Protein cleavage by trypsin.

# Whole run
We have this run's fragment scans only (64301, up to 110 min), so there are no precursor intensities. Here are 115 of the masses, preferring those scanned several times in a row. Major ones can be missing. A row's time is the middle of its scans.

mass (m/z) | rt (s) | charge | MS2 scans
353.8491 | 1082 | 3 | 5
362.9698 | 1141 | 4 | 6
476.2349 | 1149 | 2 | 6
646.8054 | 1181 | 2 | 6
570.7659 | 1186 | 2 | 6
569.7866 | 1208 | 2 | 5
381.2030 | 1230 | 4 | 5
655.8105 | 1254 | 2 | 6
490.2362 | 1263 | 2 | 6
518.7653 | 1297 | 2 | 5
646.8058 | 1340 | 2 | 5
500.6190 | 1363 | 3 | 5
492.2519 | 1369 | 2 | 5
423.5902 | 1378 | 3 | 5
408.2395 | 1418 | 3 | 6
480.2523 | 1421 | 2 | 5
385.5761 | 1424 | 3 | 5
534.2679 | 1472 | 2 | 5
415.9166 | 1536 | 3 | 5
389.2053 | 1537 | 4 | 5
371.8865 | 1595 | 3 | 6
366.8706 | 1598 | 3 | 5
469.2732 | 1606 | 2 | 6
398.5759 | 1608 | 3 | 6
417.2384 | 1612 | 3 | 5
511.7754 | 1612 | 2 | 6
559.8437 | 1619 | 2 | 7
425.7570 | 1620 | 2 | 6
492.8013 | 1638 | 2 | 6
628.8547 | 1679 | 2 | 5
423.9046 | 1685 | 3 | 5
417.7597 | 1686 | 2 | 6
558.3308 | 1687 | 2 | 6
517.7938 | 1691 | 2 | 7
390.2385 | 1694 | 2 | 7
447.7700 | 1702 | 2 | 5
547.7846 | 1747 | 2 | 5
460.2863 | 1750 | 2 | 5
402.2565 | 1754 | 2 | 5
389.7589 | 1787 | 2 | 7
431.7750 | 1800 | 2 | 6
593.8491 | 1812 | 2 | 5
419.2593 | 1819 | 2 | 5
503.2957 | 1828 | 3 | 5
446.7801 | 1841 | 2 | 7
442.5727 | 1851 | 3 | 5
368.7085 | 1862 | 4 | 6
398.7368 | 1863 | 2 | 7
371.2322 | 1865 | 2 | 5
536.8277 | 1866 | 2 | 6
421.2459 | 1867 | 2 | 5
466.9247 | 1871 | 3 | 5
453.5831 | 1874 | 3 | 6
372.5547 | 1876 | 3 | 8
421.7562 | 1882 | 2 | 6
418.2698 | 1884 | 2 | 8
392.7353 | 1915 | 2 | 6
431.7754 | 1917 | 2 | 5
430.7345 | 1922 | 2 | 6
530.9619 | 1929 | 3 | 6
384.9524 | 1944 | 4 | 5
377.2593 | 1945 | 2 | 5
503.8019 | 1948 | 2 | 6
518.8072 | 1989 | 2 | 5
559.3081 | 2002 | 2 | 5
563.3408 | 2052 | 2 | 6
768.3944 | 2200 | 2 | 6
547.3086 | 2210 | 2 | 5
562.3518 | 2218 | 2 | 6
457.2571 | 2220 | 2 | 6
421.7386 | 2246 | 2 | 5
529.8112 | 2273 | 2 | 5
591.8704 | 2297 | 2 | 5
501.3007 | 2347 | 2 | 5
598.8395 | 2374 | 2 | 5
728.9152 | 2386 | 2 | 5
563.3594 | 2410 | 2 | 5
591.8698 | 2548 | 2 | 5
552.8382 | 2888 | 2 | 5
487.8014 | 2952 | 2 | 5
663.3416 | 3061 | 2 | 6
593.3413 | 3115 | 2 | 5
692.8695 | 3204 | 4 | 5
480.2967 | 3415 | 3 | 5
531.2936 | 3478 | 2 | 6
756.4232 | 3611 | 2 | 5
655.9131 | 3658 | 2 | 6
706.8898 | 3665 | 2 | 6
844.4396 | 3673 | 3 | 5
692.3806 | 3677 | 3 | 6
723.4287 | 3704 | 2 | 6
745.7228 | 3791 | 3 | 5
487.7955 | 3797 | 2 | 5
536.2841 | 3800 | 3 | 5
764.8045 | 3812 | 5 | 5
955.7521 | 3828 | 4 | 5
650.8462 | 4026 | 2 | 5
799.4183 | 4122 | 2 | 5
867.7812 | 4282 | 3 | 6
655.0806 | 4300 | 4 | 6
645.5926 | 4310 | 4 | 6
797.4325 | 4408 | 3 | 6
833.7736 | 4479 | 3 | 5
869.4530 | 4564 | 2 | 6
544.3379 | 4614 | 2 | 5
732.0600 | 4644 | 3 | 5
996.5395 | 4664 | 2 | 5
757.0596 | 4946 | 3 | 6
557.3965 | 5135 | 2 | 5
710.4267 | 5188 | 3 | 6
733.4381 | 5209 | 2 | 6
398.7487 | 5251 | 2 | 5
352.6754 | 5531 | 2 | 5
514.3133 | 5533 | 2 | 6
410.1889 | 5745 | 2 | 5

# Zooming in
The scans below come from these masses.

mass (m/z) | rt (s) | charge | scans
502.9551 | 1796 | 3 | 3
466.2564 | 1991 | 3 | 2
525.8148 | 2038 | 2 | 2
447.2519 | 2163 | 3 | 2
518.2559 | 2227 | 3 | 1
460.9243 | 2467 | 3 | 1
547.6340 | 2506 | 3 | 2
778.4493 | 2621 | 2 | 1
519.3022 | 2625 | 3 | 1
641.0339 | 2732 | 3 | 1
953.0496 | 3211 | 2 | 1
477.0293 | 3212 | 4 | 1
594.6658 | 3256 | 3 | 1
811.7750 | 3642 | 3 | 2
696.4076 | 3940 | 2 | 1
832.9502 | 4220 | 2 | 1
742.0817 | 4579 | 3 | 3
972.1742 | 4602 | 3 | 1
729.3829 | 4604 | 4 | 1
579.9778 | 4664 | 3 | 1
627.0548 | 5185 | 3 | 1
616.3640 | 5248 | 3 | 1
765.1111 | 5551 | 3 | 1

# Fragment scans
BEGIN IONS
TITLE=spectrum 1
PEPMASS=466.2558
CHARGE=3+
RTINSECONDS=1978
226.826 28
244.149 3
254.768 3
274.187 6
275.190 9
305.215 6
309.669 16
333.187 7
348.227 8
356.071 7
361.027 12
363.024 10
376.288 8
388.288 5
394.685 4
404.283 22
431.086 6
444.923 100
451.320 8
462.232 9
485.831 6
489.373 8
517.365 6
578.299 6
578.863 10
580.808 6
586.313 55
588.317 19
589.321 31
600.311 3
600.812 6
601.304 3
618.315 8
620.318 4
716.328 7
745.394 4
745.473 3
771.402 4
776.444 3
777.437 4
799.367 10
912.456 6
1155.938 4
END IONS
Suggested sequence: [+304.2071]-VIM[+15.9949]DRETGR (0.99)
Assignments:
y_3	333.187
y_4	462.232
y_5^2	309.669
b_1	404.283
b_2	517.365
y_5-NH3	601.304
y_6-NH3	716.328
a_1	376.288
a_2	489.373
precursor-CH4SO^3	444.923
cleaved tag	305.215

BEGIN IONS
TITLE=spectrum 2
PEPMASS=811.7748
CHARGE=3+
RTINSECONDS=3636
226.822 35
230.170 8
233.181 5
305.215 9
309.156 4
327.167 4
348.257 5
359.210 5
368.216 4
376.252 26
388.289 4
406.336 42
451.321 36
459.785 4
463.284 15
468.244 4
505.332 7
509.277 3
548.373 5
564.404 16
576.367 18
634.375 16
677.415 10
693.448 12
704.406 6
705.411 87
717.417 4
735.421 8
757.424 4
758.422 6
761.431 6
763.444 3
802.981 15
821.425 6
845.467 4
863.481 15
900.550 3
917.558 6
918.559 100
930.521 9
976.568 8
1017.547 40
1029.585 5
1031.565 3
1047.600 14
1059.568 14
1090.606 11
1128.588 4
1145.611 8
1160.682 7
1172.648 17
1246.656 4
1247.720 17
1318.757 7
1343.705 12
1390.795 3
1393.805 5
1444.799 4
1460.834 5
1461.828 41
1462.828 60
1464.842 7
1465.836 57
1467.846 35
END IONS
Suggested sequence: [+304.2071]-TVETQLNPTQPVNQQIYR (0.99)
Assignments:
y_6	821.425
y_8	1017.547
y_8^2	509.277
y_9	1145.611
y_10	1246.656
y_11	1343.705
b_2	505.332
b_3	634.375
b_4	735.421
b_5	863.481
b_6	976.568
b_7	1090.606
y_9-NH3	1128.588
b_4-H2O	717.417
b_5-H2O	845.467
cleaved tag	305.215
Probably mixed in: [+304.2071]-ASLEPQELK[+304.2071]/2 at m/z 811.98, with y_1 451.321, b_2 463.284, y_2 564.404, b_3 576.367, y_3 693.448, b_4 705.411, y_5 918.559, b_6 930.521, y_6 1047.600, b_7 1059.568, y_7 1160.682, b_8 1172.648, y_8 1247.720

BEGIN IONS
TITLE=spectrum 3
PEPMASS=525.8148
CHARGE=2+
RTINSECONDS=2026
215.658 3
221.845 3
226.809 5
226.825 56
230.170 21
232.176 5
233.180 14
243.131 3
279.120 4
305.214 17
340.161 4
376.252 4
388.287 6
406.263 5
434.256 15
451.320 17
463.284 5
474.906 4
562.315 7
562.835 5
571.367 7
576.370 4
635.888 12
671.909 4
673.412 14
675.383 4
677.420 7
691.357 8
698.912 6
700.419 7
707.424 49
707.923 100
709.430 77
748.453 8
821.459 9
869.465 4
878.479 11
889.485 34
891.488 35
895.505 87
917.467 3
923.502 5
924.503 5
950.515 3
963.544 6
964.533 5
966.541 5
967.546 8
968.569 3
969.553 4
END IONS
Suggested sequence: [+304.2071]-ASITAQR (0.90)
Assignments:
y_6	675.383
b_1	376.252
b_2	463.284
b_3	576.370
b_4	677.420
b_5	748.453
cleaved tag	305.214

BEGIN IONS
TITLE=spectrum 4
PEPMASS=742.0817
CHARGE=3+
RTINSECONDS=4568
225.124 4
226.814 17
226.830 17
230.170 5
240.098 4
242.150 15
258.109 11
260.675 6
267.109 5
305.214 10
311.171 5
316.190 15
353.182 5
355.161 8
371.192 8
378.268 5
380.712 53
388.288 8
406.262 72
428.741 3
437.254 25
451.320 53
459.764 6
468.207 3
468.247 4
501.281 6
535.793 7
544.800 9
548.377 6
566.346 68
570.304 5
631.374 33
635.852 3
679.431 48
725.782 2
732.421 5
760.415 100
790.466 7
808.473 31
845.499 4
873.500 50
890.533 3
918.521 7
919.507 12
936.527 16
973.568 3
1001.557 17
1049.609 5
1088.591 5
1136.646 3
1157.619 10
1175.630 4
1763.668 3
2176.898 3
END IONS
Suggested sequence: [+304.2071]-TPQELQSSLQELDK[+304.2071] (0.99)
Assignments:
y_1	451.320
y_2	566.346
y_3	679.431
y_4	808.473
y_5	936.527
y_6	1049.609
y_7	1136.646
b_1	406.262
b_3	631.374
b_4	760.415
b_5	873.500
b_6	1001.557
b_7	1088.591
b_8	1175.630
y_4-H2O	790.466
y_5-H2O	918.521
y_5-NH3	919.507
y_5-H2O^2	459.764
b_8-H2O	1157.619
a_1	378.268
a_4	732.421
a_5	845.499
a_6	973.568
int QE-H2O	240.098
int LQ	242.150
int QE	258.109
int QEL-H2O	353.182
int PQE	355.161
int QEL	371.192
int PQEL	468.247
cleaved tag	305.214

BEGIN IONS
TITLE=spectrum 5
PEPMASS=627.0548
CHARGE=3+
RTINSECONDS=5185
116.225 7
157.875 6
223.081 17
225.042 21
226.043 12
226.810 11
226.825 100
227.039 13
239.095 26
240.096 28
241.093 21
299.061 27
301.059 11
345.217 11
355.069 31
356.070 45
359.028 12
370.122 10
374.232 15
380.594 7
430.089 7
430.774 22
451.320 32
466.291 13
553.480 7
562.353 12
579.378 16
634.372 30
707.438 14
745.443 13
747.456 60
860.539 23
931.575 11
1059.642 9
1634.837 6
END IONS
Suggested sequence: [+304.2071]-LTDILAAGLQQK[+304.2071] (0.99)
Assignments:
y_1	451.320
y_2	579.378
y_3	707.438
b_3	634.372
b_4	747.456
b_5	860.539
b_6	931.575
b_8	1059.642
y_2-NH3	562.353

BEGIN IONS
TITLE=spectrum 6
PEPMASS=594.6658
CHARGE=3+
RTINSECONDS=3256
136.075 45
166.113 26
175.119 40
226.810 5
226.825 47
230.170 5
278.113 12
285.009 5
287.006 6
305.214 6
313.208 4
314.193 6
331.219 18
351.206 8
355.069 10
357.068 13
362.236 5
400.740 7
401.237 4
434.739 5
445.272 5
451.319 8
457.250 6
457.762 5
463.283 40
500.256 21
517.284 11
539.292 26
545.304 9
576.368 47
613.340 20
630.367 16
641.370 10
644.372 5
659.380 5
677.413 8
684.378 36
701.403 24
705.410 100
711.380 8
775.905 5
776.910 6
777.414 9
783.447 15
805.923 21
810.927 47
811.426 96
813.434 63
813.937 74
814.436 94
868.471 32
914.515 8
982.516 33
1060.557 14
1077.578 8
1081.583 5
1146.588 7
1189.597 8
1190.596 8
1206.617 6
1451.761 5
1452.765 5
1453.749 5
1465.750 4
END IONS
Suggested sequence: [+304.2071]-GTIEYNVALGERR (0.99)
Assignments:
y_1	175.119
y_2	331.219
y_2^2	166.113
y_4	517.284
y_5	630.367
y_6	701.403
y_6^2	351.206
y_7^2	400.740
y_8	914.515
y_8^2	457.762
y_9	1077.578
y_9^2	539.292
y_10	1206.617
b_1	362.236
b_2	463.283
b_3	576.368
b_4	705.410
b_5	868.471
b_6	982.516
b_7	1081.583
b_11	1451.761
y_2-H2O	313.208
y_2-NH3	314.193
y_4-NH3	500.256
y_5-NH3	613.340
y_6-NH3	684.378
y_7-NH3	783.447
y_9-NH3	1060.557
y_10-NH3	1189.597
b_2-H2O	445.272
a_4	677.413
int YN	278.113
imm. Y	136.075
cleaved tag	305.214
y_10-NH3 M+1	1190.596
b_11 M+1	1452.765

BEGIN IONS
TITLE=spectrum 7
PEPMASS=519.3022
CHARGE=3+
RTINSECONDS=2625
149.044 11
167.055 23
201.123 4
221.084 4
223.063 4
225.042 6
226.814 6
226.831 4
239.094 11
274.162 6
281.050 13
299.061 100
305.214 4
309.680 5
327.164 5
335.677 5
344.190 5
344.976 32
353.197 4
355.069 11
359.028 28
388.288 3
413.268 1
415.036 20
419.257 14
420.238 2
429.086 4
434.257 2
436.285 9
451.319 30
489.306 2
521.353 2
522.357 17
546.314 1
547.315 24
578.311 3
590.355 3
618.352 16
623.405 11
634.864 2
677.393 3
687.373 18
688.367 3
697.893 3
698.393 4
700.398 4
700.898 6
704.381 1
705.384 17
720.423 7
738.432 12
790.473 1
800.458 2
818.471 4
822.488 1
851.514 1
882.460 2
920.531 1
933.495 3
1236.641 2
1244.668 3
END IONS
Suggested sequence: [+304.2071]-NQASLDTAK[+304.2071] (0.99)
Assignments:
y_1	451.319
y_2	522.357
y_3	623.405
y_4	738.432
y_5	851.514
b_1	419.257
b_2	547.315
b_3	618.352
b_4	705.384
b_5	818.471
b_6	933.495
y_4-H2O	720.423
y_6-H2O	920.531
b_4-H2O	687.373
b_5-H2O	800.458
a_3	590.355
a_4	677.393
a_5	790.473
cleaved tag	305.214

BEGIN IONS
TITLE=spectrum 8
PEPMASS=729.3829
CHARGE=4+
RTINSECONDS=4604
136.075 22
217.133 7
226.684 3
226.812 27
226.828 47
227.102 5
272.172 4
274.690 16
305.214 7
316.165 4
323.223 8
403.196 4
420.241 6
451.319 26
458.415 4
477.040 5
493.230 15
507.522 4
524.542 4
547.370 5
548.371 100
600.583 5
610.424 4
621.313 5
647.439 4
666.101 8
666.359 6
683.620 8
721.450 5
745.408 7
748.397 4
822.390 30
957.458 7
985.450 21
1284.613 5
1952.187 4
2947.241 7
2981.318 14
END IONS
Suggested sequence: [+304.2071]-DSNSNYPFASPEGEAGVQLVPK[+304.2071] (0.90)
Assignments:
y_1	451.319
y_2	548.371
y_2^2	274.690
y_3	647.439
b_1	420.241
b_3	621.313
b_5	822.390
b_6	985.450
a_6	957.458
int PE	227.102
int PFA	316.165
int PFAS	403.196
imm. Y	136.075
cleaved tag	305.214

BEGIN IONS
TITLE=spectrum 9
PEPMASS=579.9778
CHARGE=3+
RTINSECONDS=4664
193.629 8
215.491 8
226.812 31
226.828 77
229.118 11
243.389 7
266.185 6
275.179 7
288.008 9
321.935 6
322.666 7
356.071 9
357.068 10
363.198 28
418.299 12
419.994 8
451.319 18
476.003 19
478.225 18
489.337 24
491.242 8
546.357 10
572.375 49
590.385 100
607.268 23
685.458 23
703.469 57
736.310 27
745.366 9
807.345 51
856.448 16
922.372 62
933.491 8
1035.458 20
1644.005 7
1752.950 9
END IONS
Suggested sequence: [+304.2071]-LATIIDAEEDSTR (0.99)
Assignments:
y_3	363.198
y_4	478.225
y_5	607.268
y_6	736.310
y_7	807.345
y_8	922.372
y_9	1035.458
b_1	418.299
b_2	489.337
b_3	590.385
b_4	703.469
b_3-H2O	572.375
b_4-H2O	685.458
int ID	229.118

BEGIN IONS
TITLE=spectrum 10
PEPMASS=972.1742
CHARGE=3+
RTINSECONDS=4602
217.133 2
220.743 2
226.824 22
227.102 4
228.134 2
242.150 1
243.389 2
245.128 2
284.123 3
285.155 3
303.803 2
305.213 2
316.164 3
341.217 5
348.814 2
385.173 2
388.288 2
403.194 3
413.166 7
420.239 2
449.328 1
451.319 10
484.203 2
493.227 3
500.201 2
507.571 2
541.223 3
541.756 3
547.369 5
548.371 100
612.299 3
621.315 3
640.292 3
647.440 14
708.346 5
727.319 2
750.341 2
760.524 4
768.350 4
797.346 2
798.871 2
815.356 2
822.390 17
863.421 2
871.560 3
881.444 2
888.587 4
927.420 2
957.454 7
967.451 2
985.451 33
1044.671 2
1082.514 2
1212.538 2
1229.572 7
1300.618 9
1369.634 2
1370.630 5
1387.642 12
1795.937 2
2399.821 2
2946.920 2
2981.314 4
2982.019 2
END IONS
The same neutral mass as scan 8, in a different charge state and at about the same time. The peaks in common include that scan's b_1, b_3, b_5, b_6, y_1, y_2 and y_3.
Suggested sequence: [+304.2071]-DSNSNYPFASPEGEAGVQLVPK[+304.2071] (0.99)
Assignments:
y_1	451.319
y_2	548.371
y_3	647.440
y_4	760.524
y_5	888.587
y_7	1044.671
b_1	420.239
b_3	621.315
b_4	708.346
b_5	822.390
b_6	985.451
b_7	1082.514
b_8	1229.572
b_9	1300.618
b_10	1387.642
y_5-NH3	871.560
b_8-NH3	1212.538
b_10-H2O	1369.634
a_6	957.454
int PF-CO	217.133
int PE	227.102
int VQ	228.134
int QL	242.150
int PF	245.128
int PEG	284.123
int GVQ	285.155
int PFA	316.164
int VQL	341.217
int ASPE	385.173
int PFAS	403.194
int PEGE	413.166
int PEGEA	484.203
int PEGEAG	541.223
cleaved tag	305.213

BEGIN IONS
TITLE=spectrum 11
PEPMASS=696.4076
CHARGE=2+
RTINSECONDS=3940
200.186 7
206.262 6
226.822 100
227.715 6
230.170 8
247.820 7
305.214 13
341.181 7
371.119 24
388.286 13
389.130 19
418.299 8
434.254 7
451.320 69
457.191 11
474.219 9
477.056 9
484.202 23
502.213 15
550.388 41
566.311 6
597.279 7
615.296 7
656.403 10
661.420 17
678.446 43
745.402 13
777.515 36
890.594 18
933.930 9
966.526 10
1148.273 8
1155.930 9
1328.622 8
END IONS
Suggested sequence: DGDTLLVQVK[+304.2071] (0.99)
Assignments:
y_1	451.320
y_2	550.388
y_3	678.446
y_4	777.515
y_5	890.594
b_4	389.130
b_5	502.213
b_6	615.296
y_3-NH3	661.420
b_4-H2O	371.119
b_5-H2O	484.202
a_5	474.219
cleaved tag	305.214

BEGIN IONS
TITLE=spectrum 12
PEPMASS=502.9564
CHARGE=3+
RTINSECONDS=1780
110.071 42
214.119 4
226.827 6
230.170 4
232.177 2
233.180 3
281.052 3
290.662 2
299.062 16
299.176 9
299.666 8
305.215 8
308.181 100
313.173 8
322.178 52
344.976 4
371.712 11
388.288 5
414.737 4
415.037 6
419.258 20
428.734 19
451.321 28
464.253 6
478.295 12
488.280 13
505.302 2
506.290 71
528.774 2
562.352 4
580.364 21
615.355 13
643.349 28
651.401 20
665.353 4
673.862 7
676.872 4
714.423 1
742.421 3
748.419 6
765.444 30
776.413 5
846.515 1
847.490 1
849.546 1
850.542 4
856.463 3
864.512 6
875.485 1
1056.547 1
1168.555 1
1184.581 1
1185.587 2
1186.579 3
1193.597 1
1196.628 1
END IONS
Suggested sequence: [+304.2071]-NSHVNAEK[+304.2071] (0.99)
Assignments:
y_1	451.321
y_2	580.364
y_3	651.401
y_4	765.444
y_5	864.512
b_1	419.258
b_2	506.290
b_3	643.349
b_3^2	322.178
b_4	742.421
b_4^2	371.712
b_5	856.463
b_5^2	428.734
b_6^2	464.253
b_7	1056.547
b_7^2	528.774
y_2-H2O	562.352
y_4-NH3	748.419
y_5-NH3	847.490
b_2-H2O	488.280
b_3-H2O^2	313.173
a_2	478.295
a_3	615.355
a_4	714.423
int VN	214.119
imm. H	110.071
cleaved tag	305.215

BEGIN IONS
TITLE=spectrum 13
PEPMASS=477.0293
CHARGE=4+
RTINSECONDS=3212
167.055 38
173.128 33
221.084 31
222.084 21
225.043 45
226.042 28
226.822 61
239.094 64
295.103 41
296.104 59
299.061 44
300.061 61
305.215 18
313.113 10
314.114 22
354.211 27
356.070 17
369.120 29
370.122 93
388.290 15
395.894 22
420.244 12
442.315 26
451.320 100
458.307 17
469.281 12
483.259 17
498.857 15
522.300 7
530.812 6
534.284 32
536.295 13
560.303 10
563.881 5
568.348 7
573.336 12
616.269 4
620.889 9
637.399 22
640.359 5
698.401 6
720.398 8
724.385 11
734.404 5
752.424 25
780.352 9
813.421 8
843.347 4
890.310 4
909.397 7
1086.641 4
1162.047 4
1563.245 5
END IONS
Suggested sequence: [+304.2071]-DNMDELK[+304.2071]K[+304.2071] (0.99)
Assignments:
y_1	451.320
y_2^2	442.315
y_3^2	498.857
y_5^2	620.889
b_1	420.244
b_2	534.284
b_4	780.352
b_5	909.397
cleaved tag	305.215

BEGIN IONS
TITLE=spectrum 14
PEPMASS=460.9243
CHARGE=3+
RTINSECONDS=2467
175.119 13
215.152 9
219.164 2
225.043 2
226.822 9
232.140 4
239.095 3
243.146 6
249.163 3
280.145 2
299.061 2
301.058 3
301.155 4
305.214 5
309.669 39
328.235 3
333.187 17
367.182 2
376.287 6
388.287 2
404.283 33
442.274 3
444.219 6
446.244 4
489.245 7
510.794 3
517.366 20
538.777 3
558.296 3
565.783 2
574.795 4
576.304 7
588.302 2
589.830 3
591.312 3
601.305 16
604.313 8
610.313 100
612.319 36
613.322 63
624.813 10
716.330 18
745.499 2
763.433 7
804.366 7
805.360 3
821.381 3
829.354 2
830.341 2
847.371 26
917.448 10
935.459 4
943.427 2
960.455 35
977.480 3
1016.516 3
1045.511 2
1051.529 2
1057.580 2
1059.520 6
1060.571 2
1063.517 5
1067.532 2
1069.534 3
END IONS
Compared with scan 1, the neutral mass is about 15.99 Da lighter. Recurring here: that scan's b_1, b_2, y_3 and y_5^2.
Suggested sequence: [+304.2071]-VIMDRETGR (0.99)
Assignments:
y_1	175.119
y_2	232.140
y_3	333.187
y_5^2	309.669
y_6^2	367.182
y_8	977.480
y_8^2	489.245
b_1	404.283
b_2	517.366
b_4	763.433
y_4-H2O	444.219
y_5-NH3	601.305
y_5-NH3^2	301.155
y_6-NH3	716.330
y_7-NH3	847.371
y_8-NH3	960.455
a_1	376.287
cleaved tag	305.214

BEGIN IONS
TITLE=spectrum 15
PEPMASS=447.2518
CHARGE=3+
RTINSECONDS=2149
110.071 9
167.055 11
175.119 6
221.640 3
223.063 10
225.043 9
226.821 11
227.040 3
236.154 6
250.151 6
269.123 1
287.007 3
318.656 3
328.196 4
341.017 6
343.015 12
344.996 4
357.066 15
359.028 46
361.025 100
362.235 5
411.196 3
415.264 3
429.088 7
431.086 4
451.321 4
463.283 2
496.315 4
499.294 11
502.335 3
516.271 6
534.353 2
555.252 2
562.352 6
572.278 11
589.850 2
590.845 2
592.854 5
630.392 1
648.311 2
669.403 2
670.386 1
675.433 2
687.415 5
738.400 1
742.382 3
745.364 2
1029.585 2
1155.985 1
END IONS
Suggested sequence: [+304.2071]-GHVGIPGNER (0.99)
Assignments:
y_1	175.119
y_5	572.278
y_7	742.382
b_1	362.235
b_2	499.294
b_2^2	250.151
b_4^2	328.196
y_5-NH3	555.252
imm. H	110.071

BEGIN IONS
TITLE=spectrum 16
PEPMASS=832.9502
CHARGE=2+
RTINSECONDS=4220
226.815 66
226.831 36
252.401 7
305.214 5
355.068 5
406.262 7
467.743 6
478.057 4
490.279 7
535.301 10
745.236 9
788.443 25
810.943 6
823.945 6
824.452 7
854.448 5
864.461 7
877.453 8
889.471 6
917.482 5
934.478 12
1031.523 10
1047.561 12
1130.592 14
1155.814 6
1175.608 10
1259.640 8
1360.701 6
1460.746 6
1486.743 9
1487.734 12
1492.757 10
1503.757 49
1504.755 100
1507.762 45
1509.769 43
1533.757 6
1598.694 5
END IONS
Suggested sequence: [+304.2071]-TEVNEGLQMLAR (0.99)
Assignments:
y_4	490.279
y_7	788.443
y_8	917.482
y_9	1031.523
y_10	1130.592
y_11	1259.640
b_1	406.262
b_2	535.301
b_5	877.453
b_6	934.478
b_7	1047.561
b_8	1175.608
precursor-H2O^2	823.945
cleaved tag	305.214
precursor-H2O^2 M+1	824.452

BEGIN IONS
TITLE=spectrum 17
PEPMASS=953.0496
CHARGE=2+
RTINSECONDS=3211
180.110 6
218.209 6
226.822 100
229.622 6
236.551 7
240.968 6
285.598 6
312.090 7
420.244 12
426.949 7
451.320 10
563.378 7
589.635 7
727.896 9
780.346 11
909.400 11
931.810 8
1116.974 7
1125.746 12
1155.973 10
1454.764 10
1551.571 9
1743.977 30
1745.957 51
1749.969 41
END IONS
The same neutral mass as scan 13, at another charge and at about the same time. Recurring here: that scan's b_1, b_4, b_5 and y_1.
Suggested sequence: [+304.2071]-DNMDELK[+304.2071]K[+304.2071] (0.90)
Assignments:
y_1	451.320
y_4	1125.746
y_4^2	563.378
b_1	420.244
b_4	780.346
b_5	909.400
b_7	1454.764
b_7^2	727.896

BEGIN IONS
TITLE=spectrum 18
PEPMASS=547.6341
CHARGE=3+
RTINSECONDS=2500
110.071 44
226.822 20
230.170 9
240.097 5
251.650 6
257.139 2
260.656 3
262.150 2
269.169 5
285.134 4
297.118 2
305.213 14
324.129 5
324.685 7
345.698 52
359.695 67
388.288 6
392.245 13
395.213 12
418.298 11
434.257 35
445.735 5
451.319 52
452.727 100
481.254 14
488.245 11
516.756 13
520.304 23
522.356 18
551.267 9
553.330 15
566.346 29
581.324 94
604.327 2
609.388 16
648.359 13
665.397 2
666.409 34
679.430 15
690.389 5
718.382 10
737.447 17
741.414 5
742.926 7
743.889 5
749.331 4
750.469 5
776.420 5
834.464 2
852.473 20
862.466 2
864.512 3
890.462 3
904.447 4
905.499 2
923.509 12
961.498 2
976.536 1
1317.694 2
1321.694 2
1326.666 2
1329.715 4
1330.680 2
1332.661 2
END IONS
Suggested sequence: [+304.2071]-EFHADAGSAK[+304.2071] (0.99)
Assignments:
y_1	451.319
y_2	522.356
y_3	609.388
y_4	666.409
y_5	737.447
y_6	852.473
y_7	923.509
y_9^2	604.327
b_1	434.257
b_2	581.324
b_3	718.382
b_3^2	359.695
b_4^2	395.213
b_5	904.447
b_5^2	452.727
b_6^2	488.245
b_7^2	516.756
y_6-H2O	834.464
y_7-H2O	905.499
b_8-H2O^2	551.267
a_2	553.330
a_3	690.389
int FH-CO	257.139
int FH	285.134
int HAD	324.129
imm. H	110.071
cleaved tag	305.213
Probably mixed in: [+304.2071]-SQQQNALDK[+304.2071]/3 at m/z 547.31, with b_2 520.304, y_2 566.346, b_3 648.359, y_3 679.430, y_4 750.469, b_4 776.420, y_5 864.512, b_5 890.462, b_6 961.498

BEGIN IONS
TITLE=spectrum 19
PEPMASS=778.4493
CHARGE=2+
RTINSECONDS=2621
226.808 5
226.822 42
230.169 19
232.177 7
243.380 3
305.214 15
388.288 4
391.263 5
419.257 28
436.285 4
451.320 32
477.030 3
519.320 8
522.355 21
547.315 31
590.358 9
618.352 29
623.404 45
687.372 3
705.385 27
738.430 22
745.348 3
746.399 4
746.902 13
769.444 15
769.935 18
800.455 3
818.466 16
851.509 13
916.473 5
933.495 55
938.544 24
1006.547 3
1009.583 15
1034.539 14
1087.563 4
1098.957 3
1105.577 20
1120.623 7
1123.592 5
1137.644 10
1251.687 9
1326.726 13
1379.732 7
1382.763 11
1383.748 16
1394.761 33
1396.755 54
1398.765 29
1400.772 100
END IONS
The same neutral mass as scan 7, in a different charge state and at about the same time. Shared peaks include scan 7's b_4, b_5, b_6, y_1, y_2, y_3, y_4 and y_5.
Suggested sequence: [+304.2071]-NQASLDTAK[+304.2071] (0.99)
Assignments:
y_1	451.320
y_2	522.355
y_3	623.404
y_4	738.430
y_5	851.509
y_6	938.544
y_7	1009.583
y_8	1137.644
b_1	419.257
b_2	547.315
b_3	618.352
b_4	705.385
b_5	818.466
b_6	933.495
b_7	1034.539
b_8	1105.577
y_8-NH3	1120.623
b_4-H2O	687.372
b_5-H2O	800.455
b_6-NH3	916.473
b_8-H2O	1087.563
a_1	391.263
a_2	519.320
a_3	590.358
a_7	1006.547
precursor-H2O^2	769.444
precursor-NH3^2	769.935
cleaved tag	305.214

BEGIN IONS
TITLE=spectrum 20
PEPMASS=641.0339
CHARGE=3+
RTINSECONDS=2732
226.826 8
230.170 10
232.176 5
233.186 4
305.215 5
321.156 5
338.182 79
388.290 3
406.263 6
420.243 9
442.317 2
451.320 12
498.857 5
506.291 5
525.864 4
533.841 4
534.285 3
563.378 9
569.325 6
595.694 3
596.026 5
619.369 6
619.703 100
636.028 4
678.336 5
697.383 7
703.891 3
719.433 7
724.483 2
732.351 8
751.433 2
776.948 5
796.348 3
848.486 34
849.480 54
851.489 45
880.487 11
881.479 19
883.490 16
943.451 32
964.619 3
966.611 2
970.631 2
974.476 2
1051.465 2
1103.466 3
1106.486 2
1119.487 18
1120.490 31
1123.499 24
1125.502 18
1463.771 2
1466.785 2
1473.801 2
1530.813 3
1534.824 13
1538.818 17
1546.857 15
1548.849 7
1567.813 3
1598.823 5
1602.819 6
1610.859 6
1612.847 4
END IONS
Compared with scan 13, the neutral mass is about 15.99 Da heavier. Recurring here: scan 13's b_1, b_2, y_1, y_2^2 and y_3^2. Shifted by that mass: that scan's b_4 to 796.348.
Suggested sequence: [+304.2071]-DNM[+15.9949]DELK[+304.2071]K[+304.2071] (0.90)
Assignments:
y_1	451.320
y_2^2	442.317
y_3^2	498.857
y_4^2	563.378
y_7^2	751.433
b_1	420.243
b_2	534.285
b_4	796.348
y_7-CH4SO^2	719.433
b_4-CH4SO	732.351
b_6-CH4SO	974.476
a_2	506.291
precursor-CH4SO^3	619.703
cleaved tag	305.215

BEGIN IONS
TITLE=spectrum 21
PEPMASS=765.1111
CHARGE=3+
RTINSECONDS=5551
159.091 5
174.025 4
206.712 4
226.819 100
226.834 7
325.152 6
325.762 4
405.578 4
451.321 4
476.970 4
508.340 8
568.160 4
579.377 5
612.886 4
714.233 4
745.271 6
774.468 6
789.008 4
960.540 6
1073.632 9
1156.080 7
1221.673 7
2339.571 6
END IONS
Suggested sequence: [+304.2071]-NLIEWLPGSTIWAGK[+304.2071] (0.90)
Assignments:
y_1	451.321
y_2	508.340
y_3	579.377
b_4	774.468
b_5	960.540
b_6	1073.632
imm. W	159.091

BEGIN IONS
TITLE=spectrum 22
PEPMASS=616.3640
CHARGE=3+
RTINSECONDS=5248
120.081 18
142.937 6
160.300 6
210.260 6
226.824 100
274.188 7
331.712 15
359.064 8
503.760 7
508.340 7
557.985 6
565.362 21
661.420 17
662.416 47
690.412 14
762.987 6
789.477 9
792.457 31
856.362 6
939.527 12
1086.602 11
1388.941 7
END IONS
Suggested sequence: [+304.2071]-VTVGMFFVPGGK[+304.2071] (0.99)
Assignments:
y_2	508.340
y_3	565.362
y_4	662.416
y_4^2	331.712
b_4	661.420
b_5	792.457
b_6	939.527
b_7	1086.602
imm. F	120.081

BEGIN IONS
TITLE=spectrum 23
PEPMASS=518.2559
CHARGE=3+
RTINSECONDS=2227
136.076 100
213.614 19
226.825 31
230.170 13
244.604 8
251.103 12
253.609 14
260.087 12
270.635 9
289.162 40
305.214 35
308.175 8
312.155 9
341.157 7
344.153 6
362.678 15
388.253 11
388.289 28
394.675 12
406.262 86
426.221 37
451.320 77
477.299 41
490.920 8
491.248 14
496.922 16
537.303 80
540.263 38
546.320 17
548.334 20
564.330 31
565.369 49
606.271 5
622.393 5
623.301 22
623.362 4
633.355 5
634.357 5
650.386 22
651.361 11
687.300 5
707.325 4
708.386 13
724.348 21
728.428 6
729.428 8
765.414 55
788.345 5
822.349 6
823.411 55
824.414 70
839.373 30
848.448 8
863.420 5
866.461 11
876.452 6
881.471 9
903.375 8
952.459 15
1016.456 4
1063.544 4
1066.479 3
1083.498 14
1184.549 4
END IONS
Suggested sequence: [+304.2071]-TMLDTM[+15.9949]NHGGR (0.99)
Assignments:
y_3	289.162
y_4	426.221
y_4^2	213.614
y_5	540.263
y_5^2	270.635
y_6	687.300
y_6^2	344.153
y_7	788.345
y_7^2	394.675
y_8	903.375
y_9	1016.456
b_1	406.262
b_2	537.303
b_3	650.386
b_4	765.414
b_5	866.461
y_6-CH4SO	623.301
y_6-CH4SO^2	312.155
y_7-CH4SO	724.348
y_7-CH4SO^2	362.678
y_8-CH4SO	839.373
y_9-CH4SO	952.459
y_10-CH4SO	1083.498
b_5-H2O	848.448
b_7-CH4SO	1063.544
a_3	622.393
precursor-CH4SO^3	496.922
cleaved tag	305.214
Probably mixed in: [+304.2071]-TASSGDYNK[+304.2071]/3 at m/z 517.61, with y_1 451.320, b_2 477.299, b_3 564.330, b_4 651.361, b_5 708.386, y_3 728.428, b_6 823.411

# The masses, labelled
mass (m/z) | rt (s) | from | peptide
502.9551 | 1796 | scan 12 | [+304.2071]-NSHVNAEK[+304.2071]
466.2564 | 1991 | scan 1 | [+304.2071]-VIM[+15.9949]DRETGR
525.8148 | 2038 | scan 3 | [+304.2071]-ASITAQR
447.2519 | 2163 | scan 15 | [+304.2071]-GHVGIPGNER
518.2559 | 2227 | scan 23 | [+304.2071]-TMLDTM[+15.9949]NHGGR
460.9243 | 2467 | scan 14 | [+304.2071]-VIMDRETGR
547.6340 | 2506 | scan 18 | [+304.2071]-EFHADAGSAK[+304.2071]
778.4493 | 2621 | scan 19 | [+304.2071]-NQASLDTAK[+304.2071]
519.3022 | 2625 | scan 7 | [+304.2071]-NQASLDTAK[+304.2071]
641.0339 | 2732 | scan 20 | [+304.2071]-DNM[+15.9949]DELK[+304.2071]K[+304.2071]
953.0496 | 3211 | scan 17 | [+304.2071]-DNMDELK[+304.2071]K[+304.2071]
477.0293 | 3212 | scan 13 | [+304.2071]-DNMDELK[+304.2071]K[+304.2071]
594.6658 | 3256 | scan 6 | [+304.2071]-GTIEYNVALGERR
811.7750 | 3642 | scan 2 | [+304.2071]-TVETQLNPTQPVNQQIYR
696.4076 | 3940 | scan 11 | DGDTLLVQVK[+304.2071]
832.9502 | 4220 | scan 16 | [+304.2071]-TEVNEGLQMLAR
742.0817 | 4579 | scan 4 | [+304.2071]-TPQELQSSLQELDK[+304.2071]
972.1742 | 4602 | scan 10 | [+304.2071]-DSNSNYPFASPEGEAGVQLVPK[+304.2071]
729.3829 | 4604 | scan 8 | [+304.2071]-DSNSNYPFASPEGEAGVQLVPK[+304.2071]
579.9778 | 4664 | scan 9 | [+304.2071]-LATIIDAEEDSTR
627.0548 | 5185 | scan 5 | [+304.2071]-LTDILAAGLQQK[+304.2071]
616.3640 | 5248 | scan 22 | [+304.2071]-VTVGMFFVPGGK[+304.2071]
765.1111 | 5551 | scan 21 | [+304.2071]-NLIEWLPGSTIWAGK[+304.2071]